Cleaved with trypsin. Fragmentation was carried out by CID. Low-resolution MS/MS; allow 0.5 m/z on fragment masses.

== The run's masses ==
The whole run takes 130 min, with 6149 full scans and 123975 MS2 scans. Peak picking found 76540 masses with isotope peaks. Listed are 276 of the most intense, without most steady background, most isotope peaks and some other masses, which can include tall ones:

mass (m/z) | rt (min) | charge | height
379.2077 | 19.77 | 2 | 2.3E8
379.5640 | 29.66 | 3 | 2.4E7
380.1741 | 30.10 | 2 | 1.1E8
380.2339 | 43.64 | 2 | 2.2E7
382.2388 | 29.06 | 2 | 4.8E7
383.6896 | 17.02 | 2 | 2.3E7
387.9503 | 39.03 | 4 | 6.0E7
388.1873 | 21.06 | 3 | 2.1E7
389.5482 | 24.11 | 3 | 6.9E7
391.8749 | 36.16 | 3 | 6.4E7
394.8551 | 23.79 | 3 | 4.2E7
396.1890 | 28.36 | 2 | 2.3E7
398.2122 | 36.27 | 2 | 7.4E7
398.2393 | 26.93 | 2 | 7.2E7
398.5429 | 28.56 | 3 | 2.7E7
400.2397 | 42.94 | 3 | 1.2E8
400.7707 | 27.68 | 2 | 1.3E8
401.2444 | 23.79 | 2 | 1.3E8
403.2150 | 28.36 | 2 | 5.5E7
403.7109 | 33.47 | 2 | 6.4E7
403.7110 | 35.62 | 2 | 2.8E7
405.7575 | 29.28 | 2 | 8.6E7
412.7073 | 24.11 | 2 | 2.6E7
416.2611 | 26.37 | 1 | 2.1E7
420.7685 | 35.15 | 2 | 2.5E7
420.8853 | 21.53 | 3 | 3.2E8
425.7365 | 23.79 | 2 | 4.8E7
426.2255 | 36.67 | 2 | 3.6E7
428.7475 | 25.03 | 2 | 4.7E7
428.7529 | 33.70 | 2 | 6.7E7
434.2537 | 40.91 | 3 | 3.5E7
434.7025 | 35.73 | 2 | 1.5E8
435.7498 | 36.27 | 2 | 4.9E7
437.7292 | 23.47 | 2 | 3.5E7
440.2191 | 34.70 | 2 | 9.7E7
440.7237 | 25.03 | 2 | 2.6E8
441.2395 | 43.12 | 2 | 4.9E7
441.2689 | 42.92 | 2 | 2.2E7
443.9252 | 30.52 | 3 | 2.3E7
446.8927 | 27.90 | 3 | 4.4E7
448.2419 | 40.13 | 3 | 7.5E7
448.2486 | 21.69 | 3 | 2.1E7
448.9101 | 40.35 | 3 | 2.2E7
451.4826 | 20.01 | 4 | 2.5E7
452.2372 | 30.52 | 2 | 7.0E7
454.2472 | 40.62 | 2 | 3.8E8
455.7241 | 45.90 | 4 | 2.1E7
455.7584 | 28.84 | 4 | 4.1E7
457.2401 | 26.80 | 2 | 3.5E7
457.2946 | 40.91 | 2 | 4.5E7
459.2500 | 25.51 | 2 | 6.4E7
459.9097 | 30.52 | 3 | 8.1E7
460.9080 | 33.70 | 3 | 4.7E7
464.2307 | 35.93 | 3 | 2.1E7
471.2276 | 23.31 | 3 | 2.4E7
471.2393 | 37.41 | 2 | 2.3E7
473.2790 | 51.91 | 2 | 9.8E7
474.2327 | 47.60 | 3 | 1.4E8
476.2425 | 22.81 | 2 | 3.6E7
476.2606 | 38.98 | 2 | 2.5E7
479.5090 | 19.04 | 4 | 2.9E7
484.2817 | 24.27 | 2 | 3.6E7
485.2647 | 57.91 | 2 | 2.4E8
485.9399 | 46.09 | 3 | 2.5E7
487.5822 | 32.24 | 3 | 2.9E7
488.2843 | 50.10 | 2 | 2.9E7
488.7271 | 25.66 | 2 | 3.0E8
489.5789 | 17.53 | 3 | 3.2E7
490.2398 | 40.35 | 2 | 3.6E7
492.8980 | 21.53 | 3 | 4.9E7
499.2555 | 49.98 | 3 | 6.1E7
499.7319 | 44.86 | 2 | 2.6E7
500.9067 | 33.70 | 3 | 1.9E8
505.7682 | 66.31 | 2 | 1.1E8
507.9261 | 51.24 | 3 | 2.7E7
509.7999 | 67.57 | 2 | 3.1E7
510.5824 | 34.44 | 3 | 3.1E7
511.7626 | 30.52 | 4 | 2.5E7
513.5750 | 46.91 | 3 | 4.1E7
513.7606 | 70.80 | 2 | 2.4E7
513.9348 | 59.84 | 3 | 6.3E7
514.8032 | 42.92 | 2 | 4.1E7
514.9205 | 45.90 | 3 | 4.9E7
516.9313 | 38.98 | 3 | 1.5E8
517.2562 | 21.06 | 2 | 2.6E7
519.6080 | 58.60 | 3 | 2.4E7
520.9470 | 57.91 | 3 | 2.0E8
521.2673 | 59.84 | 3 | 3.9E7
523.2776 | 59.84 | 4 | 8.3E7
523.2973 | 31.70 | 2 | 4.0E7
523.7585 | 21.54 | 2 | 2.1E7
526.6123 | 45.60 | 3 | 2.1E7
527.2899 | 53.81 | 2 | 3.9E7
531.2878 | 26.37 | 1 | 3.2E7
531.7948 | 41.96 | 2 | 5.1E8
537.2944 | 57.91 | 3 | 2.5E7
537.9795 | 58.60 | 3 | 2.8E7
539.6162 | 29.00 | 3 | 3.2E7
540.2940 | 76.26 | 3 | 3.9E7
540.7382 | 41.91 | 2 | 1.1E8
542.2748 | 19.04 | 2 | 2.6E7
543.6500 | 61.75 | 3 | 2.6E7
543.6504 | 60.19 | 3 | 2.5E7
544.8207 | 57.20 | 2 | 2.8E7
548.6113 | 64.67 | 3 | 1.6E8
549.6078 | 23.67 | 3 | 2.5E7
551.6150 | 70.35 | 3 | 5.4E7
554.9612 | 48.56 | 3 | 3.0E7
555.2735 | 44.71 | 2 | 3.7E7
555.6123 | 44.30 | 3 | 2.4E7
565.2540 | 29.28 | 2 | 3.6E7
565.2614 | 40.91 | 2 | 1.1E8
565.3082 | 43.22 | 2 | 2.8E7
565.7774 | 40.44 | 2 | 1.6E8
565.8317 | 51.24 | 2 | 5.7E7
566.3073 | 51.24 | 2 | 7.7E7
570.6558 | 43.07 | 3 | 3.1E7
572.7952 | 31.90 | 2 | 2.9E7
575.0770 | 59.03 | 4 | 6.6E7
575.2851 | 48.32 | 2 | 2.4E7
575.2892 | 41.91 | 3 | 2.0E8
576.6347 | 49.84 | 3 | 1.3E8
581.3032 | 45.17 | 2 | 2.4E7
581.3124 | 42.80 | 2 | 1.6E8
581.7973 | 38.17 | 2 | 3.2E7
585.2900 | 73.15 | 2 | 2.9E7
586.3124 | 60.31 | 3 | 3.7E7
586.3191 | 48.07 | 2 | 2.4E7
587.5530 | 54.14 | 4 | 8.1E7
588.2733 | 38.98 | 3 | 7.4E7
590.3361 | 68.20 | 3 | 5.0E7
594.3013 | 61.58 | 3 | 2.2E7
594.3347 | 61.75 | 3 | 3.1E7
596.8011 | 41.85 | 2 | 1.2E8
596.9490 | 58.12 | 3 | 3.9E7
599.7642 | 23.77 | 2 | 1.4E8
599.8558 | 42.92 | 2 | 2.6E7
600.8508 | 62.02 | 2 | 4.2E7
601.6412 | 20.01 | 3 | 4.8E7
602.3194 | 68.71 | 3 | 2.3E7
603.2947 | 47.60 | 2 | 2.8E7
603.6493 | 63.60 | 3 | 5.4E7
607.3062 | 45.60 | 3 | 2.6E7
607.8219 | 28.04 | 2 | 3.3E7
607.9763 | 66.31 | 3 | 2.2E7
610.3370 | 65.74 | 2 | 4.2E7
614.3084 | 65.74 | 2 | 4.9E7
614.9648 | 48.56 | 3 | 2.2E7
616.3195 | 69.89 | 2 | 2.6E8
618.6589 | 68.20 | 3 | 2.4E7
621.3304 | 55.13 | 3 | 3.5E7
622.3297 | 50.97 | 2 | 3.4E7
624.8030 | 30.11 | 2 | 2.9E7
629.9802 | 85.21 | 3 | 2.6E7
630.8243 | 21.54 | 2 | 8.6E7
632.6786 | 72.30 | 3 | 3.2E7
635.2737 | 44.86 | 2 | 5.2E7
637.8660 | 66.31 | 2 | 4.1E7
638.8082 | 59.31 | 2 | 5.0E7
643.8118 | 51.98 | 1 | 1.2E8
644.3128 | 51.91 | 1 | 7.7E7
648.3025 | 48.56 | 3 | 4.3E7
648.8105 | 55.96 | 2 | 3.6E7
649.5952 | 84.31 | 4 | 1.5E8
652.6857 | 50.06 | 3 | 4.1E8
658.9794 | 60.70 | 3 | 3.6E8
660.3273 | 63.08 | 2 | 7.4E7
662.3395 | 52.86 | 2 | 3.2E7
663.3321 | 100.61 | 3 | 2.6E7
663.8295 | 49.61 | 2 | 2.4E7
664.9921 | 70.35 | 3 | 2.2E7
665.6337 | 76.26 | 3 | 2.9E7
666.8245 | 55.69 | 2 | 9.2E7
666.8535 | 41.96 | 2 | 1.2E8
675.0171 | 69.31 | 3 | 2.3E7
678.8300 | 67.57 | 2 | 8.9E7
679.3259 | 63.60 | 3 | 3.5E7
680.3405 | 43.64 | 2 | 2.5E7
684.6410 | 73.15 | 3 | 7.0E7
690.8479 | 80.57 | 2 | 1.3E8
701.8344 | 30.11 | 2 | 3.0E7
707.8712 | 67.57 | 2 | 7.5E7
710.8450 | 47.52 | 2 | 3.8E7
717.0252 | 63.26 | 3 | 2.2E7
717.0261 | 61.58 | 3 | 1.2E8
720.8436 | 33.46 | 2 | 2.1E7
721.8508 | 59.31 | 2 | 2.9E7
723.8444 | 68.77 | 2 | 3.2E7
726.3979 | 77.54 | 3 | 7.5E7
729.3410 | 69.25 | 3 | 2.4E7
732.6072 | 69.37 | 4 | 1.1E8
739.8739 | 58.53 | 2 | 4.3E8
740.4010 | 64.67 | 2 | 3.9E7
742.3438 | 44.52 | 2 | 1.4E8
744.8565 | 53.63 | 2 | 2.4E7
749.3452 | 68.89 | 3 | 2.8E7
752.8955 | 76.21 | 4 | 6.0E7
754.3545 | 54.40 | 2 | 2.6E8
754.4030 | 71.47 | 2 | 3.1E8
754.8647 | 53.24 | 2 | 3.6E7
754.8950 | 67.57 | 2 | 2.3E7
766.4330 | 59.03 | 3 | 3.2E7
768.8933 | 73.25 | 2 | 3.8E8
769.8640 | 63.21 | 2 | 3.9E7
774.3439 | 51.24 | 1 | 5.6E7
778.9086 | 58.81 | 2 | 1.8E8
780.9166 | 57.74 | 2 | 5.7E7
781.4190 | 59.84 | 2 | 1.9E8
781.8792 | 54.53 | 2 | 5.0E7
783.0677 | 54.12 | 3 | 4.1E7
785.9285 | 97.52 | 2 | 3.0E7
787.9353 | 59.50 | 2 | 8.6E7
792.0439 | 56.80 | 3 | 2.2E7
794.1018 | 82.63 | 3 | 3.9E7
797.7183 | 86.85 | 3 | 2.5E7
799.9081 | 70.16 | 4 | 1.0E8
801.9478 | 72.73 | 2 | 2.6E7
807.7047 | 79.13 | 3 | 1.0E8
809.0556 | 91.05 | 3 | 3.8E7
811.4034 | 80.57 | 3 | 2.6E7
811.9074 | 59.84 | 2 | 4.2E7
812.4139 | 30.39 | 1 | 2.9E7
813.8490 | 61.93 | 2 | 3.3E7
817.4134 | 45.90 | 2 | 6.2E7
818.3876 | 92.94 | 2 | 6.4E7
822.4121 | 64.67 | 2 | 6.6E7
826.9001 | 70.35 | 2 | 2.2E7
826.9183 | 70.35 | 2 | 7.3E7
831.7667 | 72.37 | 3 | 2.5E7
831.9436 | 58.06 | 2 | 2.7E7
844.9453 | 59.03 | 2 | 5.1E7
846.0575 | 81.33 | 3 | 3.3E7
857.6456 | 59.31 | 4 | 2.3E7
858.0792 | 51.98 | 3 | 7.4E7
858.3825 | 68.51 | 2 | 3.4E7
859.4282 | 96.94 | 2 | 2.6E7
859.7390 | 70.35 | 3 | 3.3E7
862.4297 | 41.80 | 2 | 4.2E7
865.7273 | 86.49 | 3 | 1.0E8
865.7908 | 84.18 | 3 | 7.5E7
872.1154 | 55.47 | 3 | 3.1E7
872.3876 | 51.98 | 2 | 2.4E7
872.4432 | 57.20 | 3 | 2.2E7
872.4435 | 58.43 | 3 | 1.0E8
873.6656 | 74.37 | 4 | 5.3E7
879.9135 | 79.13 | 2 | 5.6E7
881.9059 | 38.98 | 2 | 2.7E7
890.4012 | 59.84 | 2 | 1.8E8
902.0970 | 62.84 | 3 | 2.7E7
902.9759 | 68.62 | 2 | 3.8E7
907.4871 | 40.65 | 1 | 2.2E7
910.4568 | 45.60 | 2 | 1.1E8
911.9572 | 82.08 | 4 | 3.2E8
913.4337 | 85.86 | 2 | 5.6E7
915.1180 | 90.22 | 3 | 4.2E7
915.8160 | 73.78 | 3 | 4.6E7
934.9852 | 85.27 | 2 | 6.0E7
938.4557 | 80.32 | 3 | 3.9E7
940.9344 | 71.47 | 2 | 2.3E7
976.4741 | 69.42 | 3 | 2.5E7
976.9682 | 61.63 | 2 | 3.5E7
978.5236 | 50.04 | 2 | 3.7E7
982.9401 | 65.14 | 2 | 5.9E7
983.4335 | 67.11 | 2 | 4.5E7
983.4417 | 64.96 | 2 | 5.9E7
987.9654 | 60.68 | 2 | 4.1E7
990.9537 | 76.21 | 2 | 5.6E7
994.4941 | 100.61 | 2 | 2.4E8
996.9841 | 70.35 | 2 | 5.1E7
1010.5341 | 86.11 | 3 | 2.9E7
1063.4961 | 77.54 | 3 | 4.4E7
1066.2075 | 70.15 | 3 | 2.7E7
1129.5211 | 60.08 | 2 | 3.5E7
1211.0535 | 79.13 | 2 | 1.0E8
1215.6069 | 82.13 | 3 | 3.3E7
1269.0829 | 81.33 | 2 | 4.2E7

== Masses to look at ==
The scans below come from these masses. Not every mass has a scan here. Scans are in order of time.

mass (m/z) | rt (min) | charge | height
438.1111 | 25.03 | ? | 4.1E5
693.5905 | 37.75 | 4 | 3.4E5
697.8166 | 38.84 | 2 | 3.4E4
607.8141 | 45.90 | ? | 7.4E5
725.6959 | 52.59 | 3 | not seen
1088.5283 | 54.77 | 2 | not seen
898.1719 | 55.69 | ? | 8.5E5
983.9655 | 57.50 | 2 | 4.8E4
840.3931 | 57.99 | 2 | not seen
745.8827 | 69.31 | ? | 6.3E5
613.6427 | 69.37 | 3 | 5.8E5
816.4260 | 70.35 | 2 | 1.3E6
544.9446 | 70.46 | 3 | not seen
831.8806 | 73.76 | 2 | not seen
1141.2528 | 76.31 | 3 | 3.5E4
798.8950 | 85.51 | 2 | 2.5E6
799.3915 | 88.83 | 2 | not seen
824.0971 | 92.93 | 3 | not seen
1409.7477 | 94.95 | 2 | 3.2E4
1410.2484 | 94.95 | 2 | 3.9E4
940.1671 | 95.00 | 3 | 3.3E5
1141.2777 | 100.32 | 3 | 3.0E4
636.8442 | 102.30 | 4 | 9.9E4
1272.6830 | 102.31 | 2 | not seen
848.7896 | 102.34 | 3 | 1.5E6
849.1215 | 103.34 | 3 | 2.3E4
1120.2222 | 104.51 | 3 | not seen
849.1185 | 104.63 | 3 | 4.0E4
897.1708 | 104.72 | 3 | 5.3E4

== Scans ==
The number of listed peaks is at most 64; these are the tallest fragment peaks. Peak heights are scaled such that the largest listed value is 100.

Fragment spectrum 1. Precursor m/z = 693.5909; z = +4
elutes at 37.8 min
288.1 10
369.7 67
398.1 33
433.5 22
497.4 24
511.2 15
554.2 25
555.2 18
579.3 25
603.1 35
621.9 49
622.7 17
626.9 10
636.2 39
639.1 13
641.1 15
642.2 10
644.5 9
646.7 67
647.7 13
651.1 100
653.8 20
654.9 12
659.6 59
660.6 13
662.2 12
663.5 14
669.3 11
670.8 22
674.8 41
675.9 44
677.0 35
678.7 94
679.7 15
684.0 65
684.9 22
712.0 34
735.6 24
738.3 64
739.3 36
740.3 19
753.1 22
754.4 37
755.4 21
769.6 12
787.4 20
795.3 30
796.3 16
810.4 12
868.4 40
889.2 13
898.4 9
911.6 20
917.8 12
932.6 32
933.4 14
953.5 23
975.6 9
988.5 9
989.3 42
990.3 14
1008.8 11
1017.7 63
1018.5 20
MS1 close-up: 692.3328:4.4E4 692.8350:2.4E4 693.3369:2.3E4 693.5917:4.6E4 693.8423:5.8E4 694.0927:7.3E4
Proposed peptide: unassigned

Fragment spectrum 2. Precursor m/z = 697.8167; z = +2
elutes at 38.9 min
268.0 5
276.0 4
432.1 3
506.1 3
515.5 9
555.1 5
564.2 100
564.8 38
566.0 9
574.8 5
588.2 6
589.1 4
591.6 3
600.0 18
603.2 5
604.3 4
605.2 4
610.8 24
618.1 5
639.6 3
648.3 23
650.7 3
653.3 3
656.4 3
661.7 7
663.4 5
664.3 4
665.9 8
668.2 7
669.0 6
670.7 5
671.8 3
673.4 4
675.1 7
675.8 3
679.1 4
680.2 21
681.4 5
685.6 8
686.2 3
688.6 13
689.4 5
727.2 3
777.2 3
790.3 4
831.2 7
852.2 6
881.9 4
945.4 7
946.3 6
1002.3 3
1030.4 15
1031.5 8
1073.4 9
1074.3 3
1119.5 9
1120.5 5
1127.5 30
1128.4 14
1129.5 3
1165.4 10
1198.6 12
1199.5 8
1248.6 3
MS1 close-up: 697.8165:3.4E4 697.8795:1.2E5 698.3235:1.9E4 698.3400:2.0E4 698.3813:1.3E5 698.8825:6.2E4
Proposed peptide: SSM(+15.99)GANYSSYLAK
Confidence: 0.99
Peak labels: y6+ (668.2); y7+ (831.2); y8+ (945.4); y10+ (1073.4); y11++ (610.8); b6+ (564.2); b7+ (727.2); b12+ (1248.6); b5-H2O+ (432.1); p-H2O++ (688.6); y10+ isotope (1074.3)

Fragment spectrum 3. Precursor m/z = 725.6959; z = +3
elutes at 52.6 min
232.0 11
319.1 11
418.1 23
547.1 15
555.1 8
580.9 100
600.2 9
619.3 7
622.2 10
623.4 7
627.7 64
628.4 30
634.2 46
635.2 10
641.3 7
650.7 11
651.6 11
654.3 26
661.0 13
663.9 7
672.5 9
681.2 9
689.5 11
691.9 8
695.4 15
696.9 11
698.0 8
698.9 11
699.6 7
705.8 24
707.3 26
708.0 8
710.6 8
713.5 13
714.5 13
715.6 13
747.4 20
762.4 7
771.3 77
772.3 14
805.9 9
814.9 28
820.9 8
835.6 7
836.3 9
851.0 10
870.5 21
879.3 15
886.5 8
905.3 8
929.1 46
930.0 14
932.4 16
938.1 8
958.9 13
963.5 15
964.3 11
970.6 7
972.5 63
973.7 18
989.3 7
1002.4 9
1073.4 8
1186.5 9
Proposed peptide: AGLGTAESQNSGLGGQLSEVSGR
Confidence: 0.99
Peak labels: y2+ (232.0); y3+ (319.1); y4+ (418.1); y5+ (547.1); y6+ (634.2); y7+ (747.4); y9+ (932.4); y10+ (989.3); y14++ (681.2); b7+ (600.2); b12+ (1073.4); b13+ (1186.5); b14++ (622.2); b15++ (650.7); b17++ (771.3); b18++ (814.9); b20++ (929.1); b21++ (972.5); b16-H2O++ (705.8); b17-H2O++ (762.4); b18-H2O++ (805.9); b19-H2O++ (870.5); b21-H2O++ (963.5); b19++ or y18-H2O++ (879.3); y6+ isotope (635.2)

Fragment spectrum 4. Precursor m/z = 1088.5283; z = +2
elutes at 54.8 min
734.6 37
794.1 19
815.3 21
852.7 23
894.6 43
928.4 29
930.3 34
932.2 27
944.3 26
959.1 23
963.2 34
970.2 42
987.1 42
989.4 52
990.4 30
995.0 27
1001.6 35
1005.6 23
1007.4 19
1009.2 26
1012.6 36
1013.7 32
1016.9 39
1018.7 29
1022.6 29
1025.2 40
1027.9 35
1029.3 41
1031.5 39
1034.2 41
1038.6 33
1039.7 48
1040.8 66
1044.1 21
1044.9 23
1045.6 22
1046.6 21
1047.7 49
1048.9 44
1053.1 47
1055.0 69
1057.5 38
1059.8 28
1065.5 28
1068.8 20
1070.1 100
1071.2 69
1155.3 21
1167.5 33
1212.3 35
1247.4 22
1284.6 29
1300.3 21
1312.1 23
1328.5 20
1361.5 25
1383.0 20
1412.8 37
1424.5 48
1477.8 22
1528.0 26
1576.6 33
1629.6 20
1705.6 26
Proposed peptide: AGLGTAESQN(+0.98)SGLGGQLSEVSGR
Confidence: 0.50
Peak labels: y10+ (989.4); y14+ (1361.5); y16+ (1576.6); y17+ (1705.6); y22++ (1053.1); b9+ (815.3); b10+ (930.3); b18+ (1629.6); b15-NH3+ (1284.6); y10+ isotope (990.4)

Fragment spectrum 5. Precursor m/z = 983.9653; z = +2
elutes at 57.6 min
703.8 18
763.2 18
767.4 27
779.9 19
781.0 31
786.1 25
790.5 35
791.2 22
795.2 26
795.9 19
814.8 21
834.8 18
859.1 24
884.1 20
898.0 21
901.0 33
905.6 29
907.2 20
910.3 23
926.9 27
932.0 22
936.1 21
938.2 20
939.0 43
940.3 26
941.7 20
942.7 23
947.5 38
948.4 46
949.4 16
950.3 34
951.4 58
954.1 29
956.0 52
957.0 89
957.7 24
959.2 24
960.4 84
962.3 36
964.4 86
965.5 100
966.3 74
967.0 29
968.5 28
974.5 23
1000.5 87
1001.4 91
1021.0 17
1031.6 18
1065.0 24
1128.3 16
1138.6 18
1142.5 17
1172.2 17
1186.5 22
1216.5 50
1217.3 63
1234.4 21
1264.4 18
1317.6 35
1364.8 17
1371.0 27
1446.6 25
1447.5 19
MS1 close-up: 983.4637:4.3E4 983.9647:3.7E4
Proposed peptide: no peptide assigned

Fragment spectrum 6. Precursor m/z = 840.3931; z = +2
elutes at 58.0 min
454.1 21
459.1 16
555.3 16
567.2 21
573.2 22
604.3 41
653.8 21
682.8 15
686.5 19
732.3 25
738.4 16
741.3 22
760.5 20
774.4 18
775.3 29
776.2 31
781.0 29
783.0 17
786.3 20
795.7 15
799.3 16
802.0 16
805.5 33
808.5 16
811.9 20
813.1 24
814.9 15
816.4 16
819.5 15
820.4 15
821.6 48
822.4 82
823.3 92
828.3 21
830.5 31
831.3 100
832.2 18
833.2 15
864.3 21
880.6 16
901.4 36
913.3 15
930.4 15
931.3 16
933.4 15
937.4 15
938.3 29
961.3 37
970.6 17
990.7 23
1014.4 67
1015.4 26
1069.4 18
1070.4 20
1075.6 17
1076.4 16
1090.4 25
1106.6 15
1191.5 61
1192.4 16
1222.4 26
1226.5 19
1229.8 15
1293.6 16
Proposed peptide: QSC(+57.02)ITEQTQYFFK
Confidence: 0.99
Peak labels: y4+ (604.3); y5+ (732.3); y7+ (961.3); y8+ (1090.4); y9+ (1191.5); y12++ (776.2); b5-NH3+ (573.2); b8-H2O+ (930.4); b8-NH3+ (931.3); b10-NH3+ (1222.4); p-H2O++ (831.3); y9+ isotope (1192.4)

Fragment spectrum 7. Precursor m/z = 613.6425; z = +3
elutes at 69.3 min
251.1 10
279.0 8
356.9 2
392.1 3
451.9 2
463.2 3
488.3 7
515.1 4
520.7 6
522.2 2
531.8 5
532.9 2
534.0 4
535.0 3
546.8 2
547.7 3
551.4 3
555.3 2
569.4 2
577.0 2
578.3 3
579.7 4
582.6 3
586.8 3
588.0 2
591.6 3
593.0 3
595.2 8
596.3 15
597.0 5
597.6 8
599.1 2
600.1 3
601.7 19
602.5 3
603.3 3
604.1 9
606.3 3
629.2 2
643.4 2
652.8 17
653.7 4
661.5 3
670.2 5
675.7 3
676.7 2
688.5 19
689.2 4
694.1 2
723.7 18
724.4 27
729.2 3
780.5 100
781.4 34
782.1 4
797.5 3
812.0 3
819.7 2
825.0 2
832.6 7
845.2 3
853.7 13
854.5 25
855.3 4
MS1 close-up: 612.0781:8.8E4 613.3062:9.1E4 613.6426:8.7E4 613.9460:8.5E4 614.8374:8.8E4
Proposed peptide: MFLAALESSLDREAER picked at isotope +1
Confidence: 0.90
Peak labels: y10++ (596.3); y11++ (652.8); y12++ (688.5); y13++ (724.4); y14++ (780.5); y15++ (853.7); b2+ (279.0); b4+ (463.2); a2+ (251.1)

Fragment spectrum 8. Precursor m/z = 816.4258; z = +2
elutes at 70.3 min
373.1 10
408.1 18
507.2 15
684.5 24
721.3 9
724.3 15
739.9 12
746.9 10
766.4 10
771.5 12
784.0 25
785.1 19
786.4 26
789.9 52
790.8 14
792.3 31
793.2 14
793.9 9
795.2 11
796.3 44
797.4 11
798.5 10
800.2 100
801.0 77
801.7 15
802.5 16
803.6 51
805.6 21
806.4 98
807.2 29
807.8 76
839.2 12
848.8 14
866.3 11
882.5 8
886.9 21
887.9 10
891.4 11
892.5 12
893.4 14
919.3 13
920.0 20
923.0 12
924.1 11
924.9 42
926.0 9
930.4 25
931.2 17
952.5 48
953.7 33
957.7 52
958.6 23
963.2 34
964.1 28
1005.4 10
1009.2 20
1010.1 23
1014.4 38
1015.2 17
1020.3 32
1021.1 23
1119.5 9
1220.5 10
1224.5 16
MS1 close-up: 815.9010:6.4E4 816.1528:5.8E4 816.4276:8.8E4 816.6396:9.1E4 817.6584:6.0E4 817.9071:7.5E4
Proposed peptide: TYFTNNVATLVFNK
Confidence: 0.90
Peak labels: y3+ (408.1); y4+ (507.2); y6+ (721.3); y7+ (792.3); y8+ (891.4); y9+ (1005.4); y10+ (1119.5); y11+ (1220.5); y12++ (684.5); b11+ (1224.5); b6-NH3+ (724.3); b8-H2O+ (893.4); p-H2O++ (807.8); y7+ isotope (793.2)

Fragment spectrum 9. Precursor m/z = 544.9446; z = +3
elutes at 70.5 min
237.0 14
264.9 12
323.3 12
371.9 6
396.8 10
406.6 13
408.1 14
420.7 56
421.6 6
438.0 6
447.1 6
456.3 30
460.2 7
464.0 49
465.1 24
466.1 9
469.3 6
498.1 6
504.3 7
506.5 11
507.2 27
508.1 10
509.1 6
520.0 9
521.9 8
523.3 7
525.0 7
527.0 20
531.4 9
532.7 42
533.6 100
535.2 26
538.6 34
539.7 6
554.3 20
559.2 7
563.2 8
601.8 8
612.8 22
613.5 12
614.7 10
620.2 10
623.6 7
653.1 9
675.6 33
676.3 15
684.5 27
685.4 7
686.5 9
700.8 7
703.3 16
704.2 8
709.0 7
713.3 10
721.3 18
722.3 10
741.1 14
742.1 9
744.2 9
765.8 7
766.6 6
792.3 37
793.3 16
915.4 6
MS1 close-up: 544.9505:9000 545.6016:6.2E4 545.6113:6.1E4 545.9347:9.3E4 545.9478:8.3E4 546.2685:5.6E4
Proposed peptide: TYFTNNVATLVFNK picked at isotope +1
Confidence: 0.85
Peak labels: y3+ (408.1); y4+ (507.2); y5+ (620.2); y6+ (721.3); y7+ (792.3); y7++ (396.8); y12++ (684.5); y13++ (765.8); b2+ (264.9); b6+ (741.1); b7++ (420.7); b8++ (456.3); b10++ (563.2); b11++ (612.8); b12++ (686.5); y6-H2O+ (703.3); y11-H2O++ (601.8); b8-H2O++ (447.1); b10-H2O++ (554.3); a2+ (237.0); p-H2O+++ (538.6); y4+ isotope (508.1); y6+ isotope (722.3); y7+ isotope (793.3)

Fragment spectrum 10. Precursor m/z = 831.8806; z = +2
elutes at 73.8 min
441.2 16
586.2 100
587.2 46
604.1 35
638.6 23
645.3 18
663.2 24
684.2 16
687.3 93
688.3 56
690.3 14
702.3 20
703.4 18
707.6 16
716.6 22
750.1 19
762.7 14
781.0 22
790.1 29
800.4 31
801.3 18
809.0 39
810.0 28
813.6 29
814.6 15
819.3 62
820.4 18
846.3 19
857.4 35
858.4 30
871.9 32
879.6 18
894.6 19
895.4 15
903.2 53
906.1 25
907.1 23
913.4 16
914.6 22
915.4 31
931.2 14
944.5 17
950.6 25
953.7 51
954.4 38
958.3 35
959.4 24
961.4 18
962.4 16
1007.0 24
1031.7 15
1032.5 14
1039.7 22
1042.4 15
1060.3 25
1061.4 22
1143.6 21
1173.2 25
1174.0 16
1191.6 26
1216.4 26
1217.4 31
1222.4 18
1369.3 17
Compared with scan 6, this peptide measures about 17.03 Da lighter. Shared peaks include that scan's y4+, y7+ and y9+.
Proposed peptide: (-17.03)-QSC(+57.02)ITEQTQYFFK
Confidence: 0.99
Peak labels: y3+ (441.2); y4+ (604.1); y7+ (961.4); y9+ (1191.6); b6+ (702.3); b8+ (931.2); b10+ (1222.4); y4-H2O+ (586.2); y7-NH3+ (944.5); b6-H2O+ (684.2); b8-H2O+ (913.4); b9-NH3+ (1042.4); y4-H2O+ isotope (587.2)

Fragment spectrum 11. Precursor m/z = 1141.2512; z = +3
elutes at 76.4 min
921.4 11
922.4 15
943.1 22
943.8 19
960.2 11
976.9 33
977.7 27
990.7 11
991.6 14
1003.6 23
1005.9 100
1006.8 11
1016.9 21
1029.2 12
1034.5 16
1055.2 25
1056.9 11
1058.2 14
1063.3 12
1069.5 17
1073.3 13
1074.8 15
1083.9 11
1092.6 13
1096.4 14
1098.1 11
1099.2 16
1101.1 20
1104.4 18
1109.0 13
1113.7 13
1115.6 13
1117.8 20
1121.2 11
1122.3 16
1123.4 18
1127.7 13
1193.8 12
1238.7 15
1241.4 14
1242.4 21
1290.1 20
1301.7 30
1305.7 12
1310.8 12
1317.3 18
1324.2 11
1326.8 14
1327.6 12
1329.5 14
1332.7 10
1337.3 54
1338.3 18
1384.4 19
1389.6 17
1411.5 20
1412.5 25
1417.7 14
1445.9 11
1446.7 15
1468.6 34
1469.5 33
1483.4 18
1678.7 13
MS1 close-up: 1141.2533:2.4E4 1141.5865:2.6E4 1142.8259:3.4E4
Proposed peptide: RGC(+57.02)GTPEAEGPLSVGPPPC(+57.02)LSPGLLGPLPTPSPR picked at isotope +1
Confidence: 0.40
Peak labels: y9+ (921.4); y10+ (1034.5); y13+ (1301.7); y19++ (976.9); y20++ (1005.9); y21++ (1055.2); b14+ (1411.5); b15+ (1468.6); b19++ (960.2); b20++ (1016.9); b22++ (1109.0); b28++ (1384.4); b30++ (1483.4); b15+ isotope (1469.5)

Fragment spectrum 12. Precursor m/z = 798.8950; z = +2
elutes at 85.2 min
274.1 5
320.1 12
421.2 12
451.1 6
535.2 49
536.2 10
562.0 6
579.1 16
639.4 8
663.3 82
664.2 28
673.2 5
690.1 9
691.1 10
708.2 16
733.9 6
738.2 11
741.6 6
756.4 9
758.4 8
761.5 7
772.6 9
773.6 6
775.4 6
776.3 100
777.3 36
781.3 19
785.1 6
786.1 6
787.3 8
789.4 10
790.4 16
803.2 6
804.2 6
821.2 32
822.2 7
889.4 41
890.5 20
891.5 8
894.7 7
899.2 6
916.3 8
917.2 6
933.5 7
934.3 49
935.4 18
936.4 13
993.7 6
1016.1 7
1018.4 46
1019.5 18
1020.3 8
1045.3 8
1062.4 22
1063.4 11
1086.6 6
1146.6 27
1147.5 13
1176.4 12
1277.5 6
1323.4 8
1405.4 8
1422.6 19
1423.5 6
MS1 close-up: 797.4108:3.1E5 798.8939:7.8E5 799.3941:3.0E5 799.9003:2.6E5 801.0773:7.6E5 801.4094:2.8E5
Proposed peptide: FGDMQEIIQNFVR
Confidence: 0.99
Peak labels: y2+ (274.1); y3+ (421.2); y4+ (535.2); y5+ (663.3); y6+ (776.3); y7+ (889.4); y8+ (1018.4); y9+ (1146.6); y10+ (1277.5); y10++ (639.4); b3+ (320.1); b4+ (451.1); b5+ (579.1); b6+ (708.2); b7+ (821.2); b8+ (934.3); b9+ (1062.4); b10+ (1176.4); b11+ (1323.4); b12+ (1422.6); y6-H2O+ (758.4); b5-NH3+ (562.0); b6-H2O+ (690.1); b6-NH3+ (691.1); b7-H2O+ (803.2); b7-NH3+ (804.2); b8-H2O+ (916.3); b9-NH3+ (1045.3); y4+ isotope (536.2); y5+ isotope (664.2); y6+ isotope (777.3); b7+ isotope (822.2); y7+ isotope (890.5); b8+ isotope (935.4); y8+ isotope (1019.5); b9+ isotope (1063.4); y9+ isotope (1147.5); b12+ isotope (1423.5)

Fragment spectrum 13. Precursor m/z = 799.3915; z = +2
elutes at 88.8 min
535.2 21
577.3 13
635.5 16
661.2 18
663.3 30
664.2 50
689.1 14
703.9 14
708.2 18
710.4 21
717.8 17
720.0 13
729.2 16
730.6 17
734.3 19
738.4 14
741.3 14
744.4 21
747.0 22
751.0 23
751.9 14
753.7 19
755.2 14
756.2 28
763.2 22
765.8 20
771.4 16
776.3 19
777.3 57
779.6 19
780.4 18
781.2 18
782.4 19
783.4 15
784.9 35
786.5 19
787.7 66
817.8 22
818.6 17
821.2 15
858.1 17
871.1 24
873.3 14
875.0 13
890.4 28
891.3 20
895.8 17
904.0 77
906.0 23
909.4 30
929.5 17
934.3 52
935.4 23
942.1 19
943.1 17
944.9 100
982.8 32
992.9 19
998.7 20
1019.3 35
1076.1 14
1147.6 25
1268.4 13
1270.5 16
Against scan 12, this peptide measures about 0.99 Da heavier. Shared peaks include that scan's b6+, b7+, b8+ and y4+.
Proposed peptide: FGDMQEIIQ(+0.98)NFVR
Confidence: 0.85
Alternative assignments: FGDMQEIIQN(+0.98)FVR (confidence 0.10)
The site of the modification is ambiguous.
Peak labels, assuming the first: y4+ (535.2); y5+ (664.2); y6+ (777.3); y7+ (890.4); y8+ (1019.3); y9+ (1147.6); b6+ (708.2); b7+ (821.2); b8+ (934.3); y7+ isotope (891.3); b8+ isotope (935.4)

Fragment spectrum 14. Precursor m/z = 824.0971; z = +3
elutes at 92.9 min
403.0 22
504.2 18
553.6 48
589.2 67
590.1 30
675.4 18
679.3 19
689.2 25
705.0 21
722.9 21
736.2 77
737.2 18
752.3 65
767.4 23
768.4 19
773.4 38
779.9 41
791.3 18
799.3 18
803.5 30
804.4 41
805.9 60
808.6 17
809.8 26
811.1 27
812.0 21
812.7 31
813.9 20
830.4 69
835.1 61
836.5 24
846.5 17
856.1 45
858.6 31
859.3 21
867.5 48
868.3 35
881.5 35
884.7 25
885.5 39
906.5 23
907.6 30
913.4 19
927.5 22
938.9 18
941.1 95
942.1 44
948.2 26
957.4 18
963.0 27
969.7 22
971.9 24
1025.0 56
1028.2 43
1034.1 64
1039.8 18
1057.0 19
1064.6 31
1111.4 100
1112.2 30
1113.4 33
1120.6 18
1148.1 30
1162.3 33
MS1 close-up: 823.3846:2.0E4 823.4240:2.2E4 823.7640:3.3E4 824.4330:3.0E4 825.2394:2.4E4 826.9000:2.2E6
Proposed peptide: GHMLADVVAIIGTQDIVFGEIDR picked at isotope +1
Confidence: 0.50
Peak labels: y3+ (403.0); y5+ (589.2); y6+ (736.2); y7+ (835.1); y8+ (948.2); y12++ (675.4); b10++ (504.2); b11+ (1120.6); b17++ (867.5); b18++ (941.1); b19++ (969.7); b20++ (1034.1); b22++ (1148.1); y5+ isotope (590.1); y6+ isotope (737.2)

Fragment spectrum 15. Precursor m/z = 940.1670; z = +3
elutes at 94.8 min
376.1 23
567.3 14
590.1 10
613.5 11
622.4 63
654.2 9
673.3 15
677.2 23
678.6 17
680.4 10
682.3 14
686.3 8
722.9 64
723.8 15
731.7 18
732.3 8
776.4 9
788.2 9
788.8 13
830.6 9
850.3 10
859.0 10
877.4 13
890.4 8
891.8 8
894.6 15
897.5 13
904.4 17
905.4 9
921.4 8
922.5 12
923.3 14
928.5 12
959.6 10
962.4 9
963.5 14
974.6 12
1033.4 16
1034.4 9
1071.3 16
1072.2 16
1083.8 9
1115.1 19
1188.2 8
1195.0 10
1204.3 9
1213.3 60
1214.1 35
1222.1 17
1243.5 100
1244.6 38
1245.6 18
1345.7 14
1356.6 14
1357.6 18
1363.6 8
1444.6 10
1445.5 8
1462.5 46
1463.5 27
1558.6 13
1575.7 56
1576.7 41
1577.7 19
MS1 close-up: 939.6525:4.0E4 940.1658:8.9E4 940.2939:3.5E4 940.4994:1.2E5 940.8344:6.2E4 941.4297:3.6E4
Proposed peptide: NPTLFIFAENDTVIPLEQVSTLTQK
Confidence: 0.90
Peak labels: y3+ (376.1); y5+ (590.1); y6+ (677.2); y7+ (776.4); y11+ (1243.5); y11++ (622.4); y12+ (1356.6); b6+ (686.3); b12+ (1363.6); b12++ (682.3); b13+ (1462.5); b13++ (731.7); b14+ (1575.7); b14++ (788.8); b19++ (1071.3); b22++ (1222.1); y21-H2O++ (1188.2); b12-H2O++ (673.3); b13-H2O+ (1444.6); b13-H2O++ (722.9); b22-H2O++ (1213.3); y8+ or b8+ (904.4); y9+ or b9+ (1033.4); y11+ isotope (1244.6); b13-H2O+ isotope (1445.5); b13+ isotope (1463.5); b14+ isotope (1576.7)

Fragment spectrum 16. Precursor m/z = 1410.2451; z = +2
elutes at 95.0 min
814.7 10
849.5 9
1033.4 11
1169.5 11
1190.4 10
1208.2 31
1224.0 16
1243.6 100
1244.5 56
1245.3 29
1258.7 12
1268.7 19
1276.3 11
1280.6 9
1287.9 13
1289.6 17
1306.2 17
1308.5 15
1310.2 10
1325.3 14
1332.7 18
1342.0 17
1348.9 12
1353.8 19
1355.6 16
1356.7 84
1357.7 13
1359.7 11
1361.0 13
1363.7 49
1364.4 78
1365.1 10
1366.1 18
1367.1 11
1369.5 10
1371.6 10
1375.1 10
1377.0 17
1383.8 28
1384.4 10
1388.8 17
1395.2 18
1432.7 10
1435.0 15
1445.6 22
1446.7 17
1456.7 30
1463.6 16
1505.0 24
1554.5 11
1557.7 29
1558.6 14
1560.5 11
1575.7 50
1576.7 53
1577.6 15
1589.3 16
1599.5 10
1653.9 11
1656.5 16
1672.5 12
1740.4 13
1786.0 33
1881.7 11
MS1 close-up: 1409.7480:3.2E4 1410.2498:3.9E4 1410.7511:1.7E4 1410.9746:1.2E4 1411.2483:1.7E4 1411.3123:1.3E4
Proposed peptide: NPTLFIFAENDTVIPLEQVSTLTQK picked at isotope +1
Confidence: 0.20
Alternative assignments: N(+0.98)PTLFIFAENDTVIPLEQVSTLTQK (confidence 0.20)
Peak labels, assuming the first: y11+ (1243.6); y12+ (1356.7); y16+ (1786.0); b12+ (1363.7); b14+ (1575.7); y15-H2O+ (1653.9); b13-NH3+ (1445.6); b14-H2O+ (1557.7); b9+ or y9+ (1033.4); y11+ isotope (1244.5); y12+ isotope (1357.7); b13-NH3+ isotope (1446.7); b14-H2O+ isotope (1558.6); b14+ isotope (1576.7)

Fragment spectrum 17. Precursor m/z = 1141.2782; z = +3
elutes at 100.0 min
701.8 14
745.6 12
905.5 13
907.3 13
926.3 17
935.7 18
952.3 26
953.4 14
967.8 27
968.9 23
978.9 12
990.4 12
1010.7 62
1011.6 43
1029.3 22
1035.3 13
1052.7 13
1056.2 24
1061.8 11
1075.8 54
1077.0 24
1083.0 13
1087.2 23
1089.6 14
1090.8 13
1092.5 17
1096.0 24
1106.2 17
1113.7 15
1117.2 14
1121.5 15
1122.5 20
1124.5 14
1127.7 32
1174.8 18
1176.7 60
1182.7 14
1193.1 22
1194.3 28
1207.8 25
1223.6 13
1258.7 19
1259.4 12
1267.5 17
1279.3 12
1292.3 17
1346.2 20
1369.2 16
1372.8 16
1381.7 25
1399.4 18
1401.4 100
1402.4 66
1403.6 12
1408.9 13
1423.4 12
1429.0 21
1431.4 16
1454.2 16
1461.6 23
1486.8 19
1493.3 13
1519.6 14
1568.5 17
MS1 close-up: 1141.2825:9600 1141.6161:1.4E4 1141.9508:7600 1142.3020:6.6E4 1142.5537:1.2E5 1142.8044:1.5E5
Proposed peptide: no confident match

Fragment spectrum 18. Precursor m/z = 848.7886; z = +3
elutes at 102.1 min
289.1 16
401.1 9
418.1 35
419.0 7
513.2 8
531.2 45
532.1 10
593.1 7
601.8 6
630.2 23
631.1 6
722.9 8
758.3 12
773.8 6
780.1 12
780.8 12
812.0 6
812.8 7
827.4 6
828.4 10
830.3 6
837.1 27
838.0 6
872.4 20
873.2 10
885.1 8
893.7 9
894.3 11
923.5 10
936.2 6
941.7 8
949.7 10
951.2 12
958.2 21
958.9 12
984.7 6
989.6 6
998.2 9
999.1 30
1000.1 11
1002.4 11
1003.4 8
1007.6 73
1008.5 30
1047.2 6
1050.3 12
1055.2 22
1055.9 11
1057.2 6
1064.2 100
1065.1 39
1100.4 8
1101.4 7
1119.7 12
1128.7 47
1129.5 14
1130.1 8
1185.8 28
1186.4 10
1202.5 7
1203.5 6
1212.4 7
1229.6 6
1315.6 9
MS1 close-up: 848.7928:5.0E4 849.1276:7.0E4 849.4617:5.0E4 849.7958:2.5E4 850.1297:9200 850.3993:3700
Proposed peptide: ELFLKEEISLLEDLNQVIENR
Confidence: 0.99
Peak labels: y2+ (289.1); y3+ (418.1); y4+ (531.2); y5+ (630.2); y6+ (758.3); y7+ (872.4); y9+ (1100.4); y10+ (1229.6); b8+ (1002.4); b10+ (1202.5); b10++ (601.8); b11+ (1315.6); b12++ (722.9); b13++ (780.8); b14++ (837.1); b15++ (894.3); b16++ (958.2); b17++ (1007.6); b18++ (1064.2); b19++ (1128.7); b20++ (1185.8); y3-NH3+ (401.1); y4-H2O+ (513.2); b18-H2O++ (1055.2); b19-H2O++ (1119.7); y3+ isotope (419.0); y4+ isotope (532.1); y5+ isotope (631.1); y7+ isotope (873.2); b8+ isotope (1003.4); y9+ isotope (1101.4); b10+ isotope (1203.5)

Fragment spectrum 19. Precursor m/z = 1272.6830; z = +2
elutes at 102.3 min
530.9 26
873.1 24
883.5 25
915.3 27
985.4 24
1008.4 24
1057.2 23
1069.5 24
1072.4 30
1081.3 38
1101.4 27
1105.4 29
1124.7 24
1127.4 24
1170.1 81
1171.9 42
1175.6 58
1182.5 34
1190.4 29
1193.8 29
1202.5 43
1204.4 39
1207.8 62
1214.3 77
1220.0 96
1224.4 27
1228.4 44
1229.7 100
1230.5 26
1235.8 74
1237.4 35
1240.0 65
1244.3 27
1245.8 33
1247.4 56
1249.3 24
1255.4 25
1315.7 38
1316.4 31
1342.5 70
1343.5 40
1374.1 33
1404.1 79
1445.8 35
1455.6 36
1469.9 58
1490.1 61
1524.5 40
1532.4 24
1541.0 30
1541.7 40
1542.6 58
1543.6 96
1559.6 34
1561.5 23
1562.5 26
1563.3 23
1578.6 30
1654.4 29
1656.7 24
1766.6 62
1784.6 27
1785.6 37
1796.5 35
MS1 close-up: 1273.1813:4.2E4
The same neutral mass as scan 18, at another charge and at about the same time. Recurring here: scan 18's b10+, b11+, y4+ and y10+.
Proposed peptide: ELFLKEEISLLEDLNQVIENR
Confidence: 0.90
Peak labels: y4+ (530.9); y10+ (1229.7); y11+ (1342.5); y12+ (1455.6); y13+ (1542.6); y15+ (1784.6); b10+ (1202.5); b11+ (1315.7); b13+ (1559.6); b9-NH3+ (1072.4); b13-H2O+ (1541.7); y8+ or b8-NH3+ (985.4); y11+ isotope (1343.5)

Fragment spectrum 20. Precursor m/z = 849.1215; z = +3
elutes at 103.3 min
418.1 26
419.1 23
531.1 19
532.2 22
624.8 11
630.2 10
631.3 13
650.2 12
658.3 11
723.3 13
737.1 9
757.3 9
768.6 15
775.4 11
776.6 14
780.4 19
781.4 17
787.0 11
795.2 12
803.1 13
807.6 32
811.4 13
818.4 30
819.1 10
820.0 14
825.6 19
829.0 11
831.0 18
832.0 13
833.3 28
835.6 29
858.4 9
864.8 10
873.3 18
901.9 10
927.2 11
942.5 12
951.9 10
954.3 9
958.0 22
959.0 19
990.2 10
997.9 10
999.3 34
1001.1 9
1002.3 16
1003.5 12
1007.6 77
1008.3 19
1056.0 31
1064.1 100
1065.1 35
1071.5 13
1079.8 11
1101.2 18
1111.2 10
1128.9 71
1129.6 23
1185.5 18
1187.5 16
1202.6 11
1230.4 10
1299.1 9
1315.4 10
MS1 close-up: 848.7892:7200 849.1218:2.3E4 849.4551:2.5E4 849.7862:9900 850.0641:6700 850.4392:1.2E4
Relative to scan 18, the neutral mass is about 1.00 Da heavier. Shared peaks include that scan's b8+, b10+, b13++, b17++, b18++ and b19++.
Proposed peptide: ELFLKEEISLLEDLNQVIEN(+0.98)R
Confidence: 0.60
Alternative assignments: ELFLKEEISLLEDLNQVIENR(+0.98) (confidence 0.10); ELFLKEEISLLEDLN(+0.98)QVIENR (confidence 0.10); ELFLKEEISLLEDLNQ(+0.98)VIENR (confidence 0.05)
The site of the modification is ambiguous.
Peak labels, assuming the first: y4+ (532.2); y7+ (873.3); y10+ (1230.4); y14++ (829.0); y19+++ (768.6); b8+ (1002.3); b10+ (1202.6); b11++ (658.3); b13++ (780.4); b17++ (1007.6); b18++ (1064.1); b19++ (1128.9); b9-H2O+ (1071.5); y5+ or b5+ (631.3); y16++ or b16++ (958.0); b8+ isotope (1003.5)

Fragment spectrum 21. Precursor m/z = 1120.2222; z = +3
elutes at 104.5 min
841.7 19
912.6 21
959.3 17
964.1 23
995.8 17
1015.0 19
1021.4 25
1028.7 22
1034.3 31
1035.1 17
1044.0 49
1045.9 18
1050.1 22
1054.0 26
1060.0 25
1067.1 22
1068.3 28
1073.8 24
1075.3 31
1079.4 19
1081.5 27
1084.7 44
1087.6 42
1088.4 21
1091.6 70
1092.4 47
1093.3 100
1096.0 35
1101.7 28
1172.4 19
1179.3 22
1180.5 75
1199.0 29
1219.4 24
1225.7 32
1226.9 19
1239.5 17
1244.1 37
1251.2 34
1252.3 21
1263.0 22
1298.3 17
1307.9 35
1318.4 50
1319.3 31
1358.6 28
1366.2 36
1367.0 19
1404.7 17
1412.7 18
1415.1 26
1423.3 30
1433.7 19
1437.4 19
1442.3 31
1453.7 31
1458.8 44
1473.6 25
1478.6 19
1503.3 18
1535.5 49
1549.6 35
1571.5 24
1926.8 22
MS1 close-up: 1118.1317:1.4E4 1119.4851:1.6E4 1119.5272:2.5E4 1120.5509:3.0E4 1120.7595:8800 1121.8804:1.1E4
Proposed peptide: HQGIDILVSNAAVNPFFGNLMDVTEEVWDK
Confidence: 0.90
Peak labels: y10+ (1251.2); y12+ (1478.6); y13+ (1535.5); y14++ (841.7); y16+ (1926.8); y16++ (964.1); y25++ (1404.7); b12+ (1219.4); b13+ (1318.4); b17++ (912.6); b28++ (1549.6); y10+ isotope (1252.3); b13+ isotope (1319.3)

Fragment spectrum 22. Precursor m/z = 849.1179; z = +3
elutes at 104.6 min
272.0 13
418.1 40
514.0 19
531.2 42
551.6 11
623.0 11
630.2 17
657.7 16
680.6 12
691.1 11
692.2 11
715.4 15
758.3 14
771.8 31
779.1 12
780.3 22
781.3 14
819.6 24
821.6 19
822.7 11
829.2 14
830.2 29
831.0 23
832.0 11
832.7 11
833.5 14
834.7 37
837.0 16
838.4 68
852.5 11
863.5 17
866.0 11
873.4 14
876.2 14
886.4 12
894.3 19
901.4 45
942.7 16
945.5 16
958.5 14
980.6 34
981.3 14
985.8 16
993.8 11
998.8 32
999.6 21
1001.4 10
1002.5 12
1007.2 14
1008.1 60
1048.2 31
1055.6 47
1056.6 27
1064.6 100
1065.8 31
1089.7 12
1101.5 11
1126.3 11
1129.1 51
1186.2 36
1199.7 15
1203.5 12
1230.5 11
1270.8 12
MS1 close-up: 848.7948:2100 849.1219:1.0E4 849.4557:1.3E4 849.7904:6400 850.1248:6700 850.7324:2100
Against scan 18, this peptide measures about 0.99 Da heavier. Recurring here: that scan's b17++, b18++, b19++, b20++, y3+, y4+, y5+ and y6+.
Proposed peptide: ELFLKEEISLLEDLN(+0.98)QVIENR
Confidence: 0.90
Alternative assignments: ELFLKEEISLLEDLNQ(+0.98)VIENR (confidence 0.05)
The site of the modification is ambiguous.
Peak labels, assuming the first: y3+ (418.1); y4+ (531.2); y5+ (630.2); y6+ (758.3); y7+ (873.4); y9+ (1101.5); y9++ (551.6); y10+ (1230.5); y14++ (829.2); b8+ (1002.5); b9+ (1089.7); b14++ (837.0); b17++ (1008.1); b18++ (1064.6); b19++ (1129.1); b20++ (1186.2); b18-H2O++ (1055.6)

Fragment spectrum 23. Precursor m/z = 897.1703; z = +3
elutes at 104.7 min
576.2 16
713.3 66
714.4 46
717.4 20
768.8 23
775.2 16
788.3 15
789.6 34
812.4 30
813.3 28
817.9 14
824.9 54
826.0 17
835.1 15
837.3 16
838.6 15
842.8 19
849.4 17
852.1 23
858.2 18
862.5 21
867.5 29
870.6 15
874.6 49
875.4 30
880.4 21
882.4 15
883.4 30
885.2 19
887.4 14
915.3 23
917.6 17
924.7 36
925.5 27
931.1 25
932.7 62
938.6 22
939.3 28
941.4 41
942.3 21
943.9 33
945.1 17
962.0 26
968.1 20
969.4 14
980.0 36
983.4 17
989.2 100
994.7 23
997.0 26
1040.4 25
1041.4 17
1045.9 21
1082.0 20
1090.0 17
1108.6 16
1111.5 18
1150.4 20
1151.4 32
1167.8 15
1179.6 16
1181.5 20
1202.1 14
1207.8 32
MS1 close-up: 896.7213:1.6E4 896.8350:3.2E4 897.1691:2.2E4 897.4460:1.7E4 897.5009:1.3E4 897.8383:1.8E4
Proposed peptide: FGLAHLMALGLGPWLAVEVPDLIQK picked at isotope +1
Confidence: 0.70
Peak labels: y6+ (713.3); y7+ (812.4); y8+ (941.4); y9+ (1040.4); y10+ (1111.5); y17++ (924.7); y20++ (1082.0); b12+ (1181.5); b15++ (789.6); b16++ (824.9); b17++ (874.6); b22++ (1151.4); b23++ (1207.8); y8+ isotope (942.3); y9+ isotope (1041.4)

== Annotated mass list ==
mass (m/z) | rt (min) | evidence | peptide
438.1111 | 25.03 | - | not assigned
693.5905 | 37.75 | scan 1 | not assigned
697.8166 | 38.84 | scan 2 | SSM(+15.99)GANYSSYLAK
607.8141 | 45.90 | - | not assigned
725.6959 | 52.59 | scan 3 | AGLGTAESQNSGLGGQLSEVSGR
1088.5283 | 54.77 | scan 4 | AGLGTAESQN(+0.98)SGLGGQLSEVSGR (only a guess)
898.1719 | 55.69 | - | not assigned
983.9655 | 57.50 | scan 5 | not assigned
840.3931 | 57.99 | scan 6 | QSC(+57.02)ITEQTQYFFK
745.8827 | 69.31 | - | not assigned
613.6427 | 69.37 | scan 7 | MFLAALESSLDREAER picked at isotope +1
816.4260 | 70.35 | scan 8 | TYFTNNVATLVFNK
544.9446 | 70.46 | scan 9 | TYFTNNVATLVFNK picked at isotope +1
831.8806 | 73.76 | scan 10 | (-17.03)-QSC(+57.02)ITEQTQYFFK
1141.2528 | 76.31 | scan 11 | RGC(+57.02)GTPEAEGPLSVGPPPC(+57.02)LSPGLLGPLPTPSPR picked at isotope +1 (only a guess)
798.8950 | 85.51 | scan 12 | FGDMQEIIQNFVR
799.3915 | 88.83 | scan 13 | FGDMQEIIQ(+0.98)NFVR (site uncertain)
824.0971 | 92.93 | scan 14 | GHMLADVVAIIGTQDIVFGEIDR picked at isotope +1 (only a guess)
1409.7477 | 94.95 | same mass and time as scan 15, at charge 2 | NPTLFIFAENDTVIPLEQVSTLTQK
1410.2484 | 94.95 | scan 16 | NPTLFIFAENDTVIPLEQVSTLTQK picked at isotope +1 (only a guess)
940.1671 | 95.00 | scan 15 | NPTLFIFAENDTVIPLEQVSTLTQK
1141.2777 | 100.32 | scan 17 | not assigned
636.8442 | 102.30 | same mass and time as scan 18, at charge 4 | ELFLKEEISLLEDLNQVIENR
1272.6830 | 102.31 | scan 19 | ELFLKEEISLLEDLNQVIENR
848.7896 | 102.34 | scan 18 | ELFLKEEISLLEDLNQVIENR
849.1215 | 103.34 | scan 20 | ELFLKEEISLLEDLNQVIEN(+0.98)R (site uncertain)
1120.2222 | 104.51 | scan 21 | HQGIDILVSNAAVNPFFGNLMDVTEEVWDK
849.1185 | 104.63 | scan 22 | ELFLKEEISLLEDLN(+0.98)QVIENR (site uncertain)
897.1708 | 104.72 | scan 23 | FGLAHLMALGLGPWLAVEVPDLIQK picked at isotope +1 (uncertain)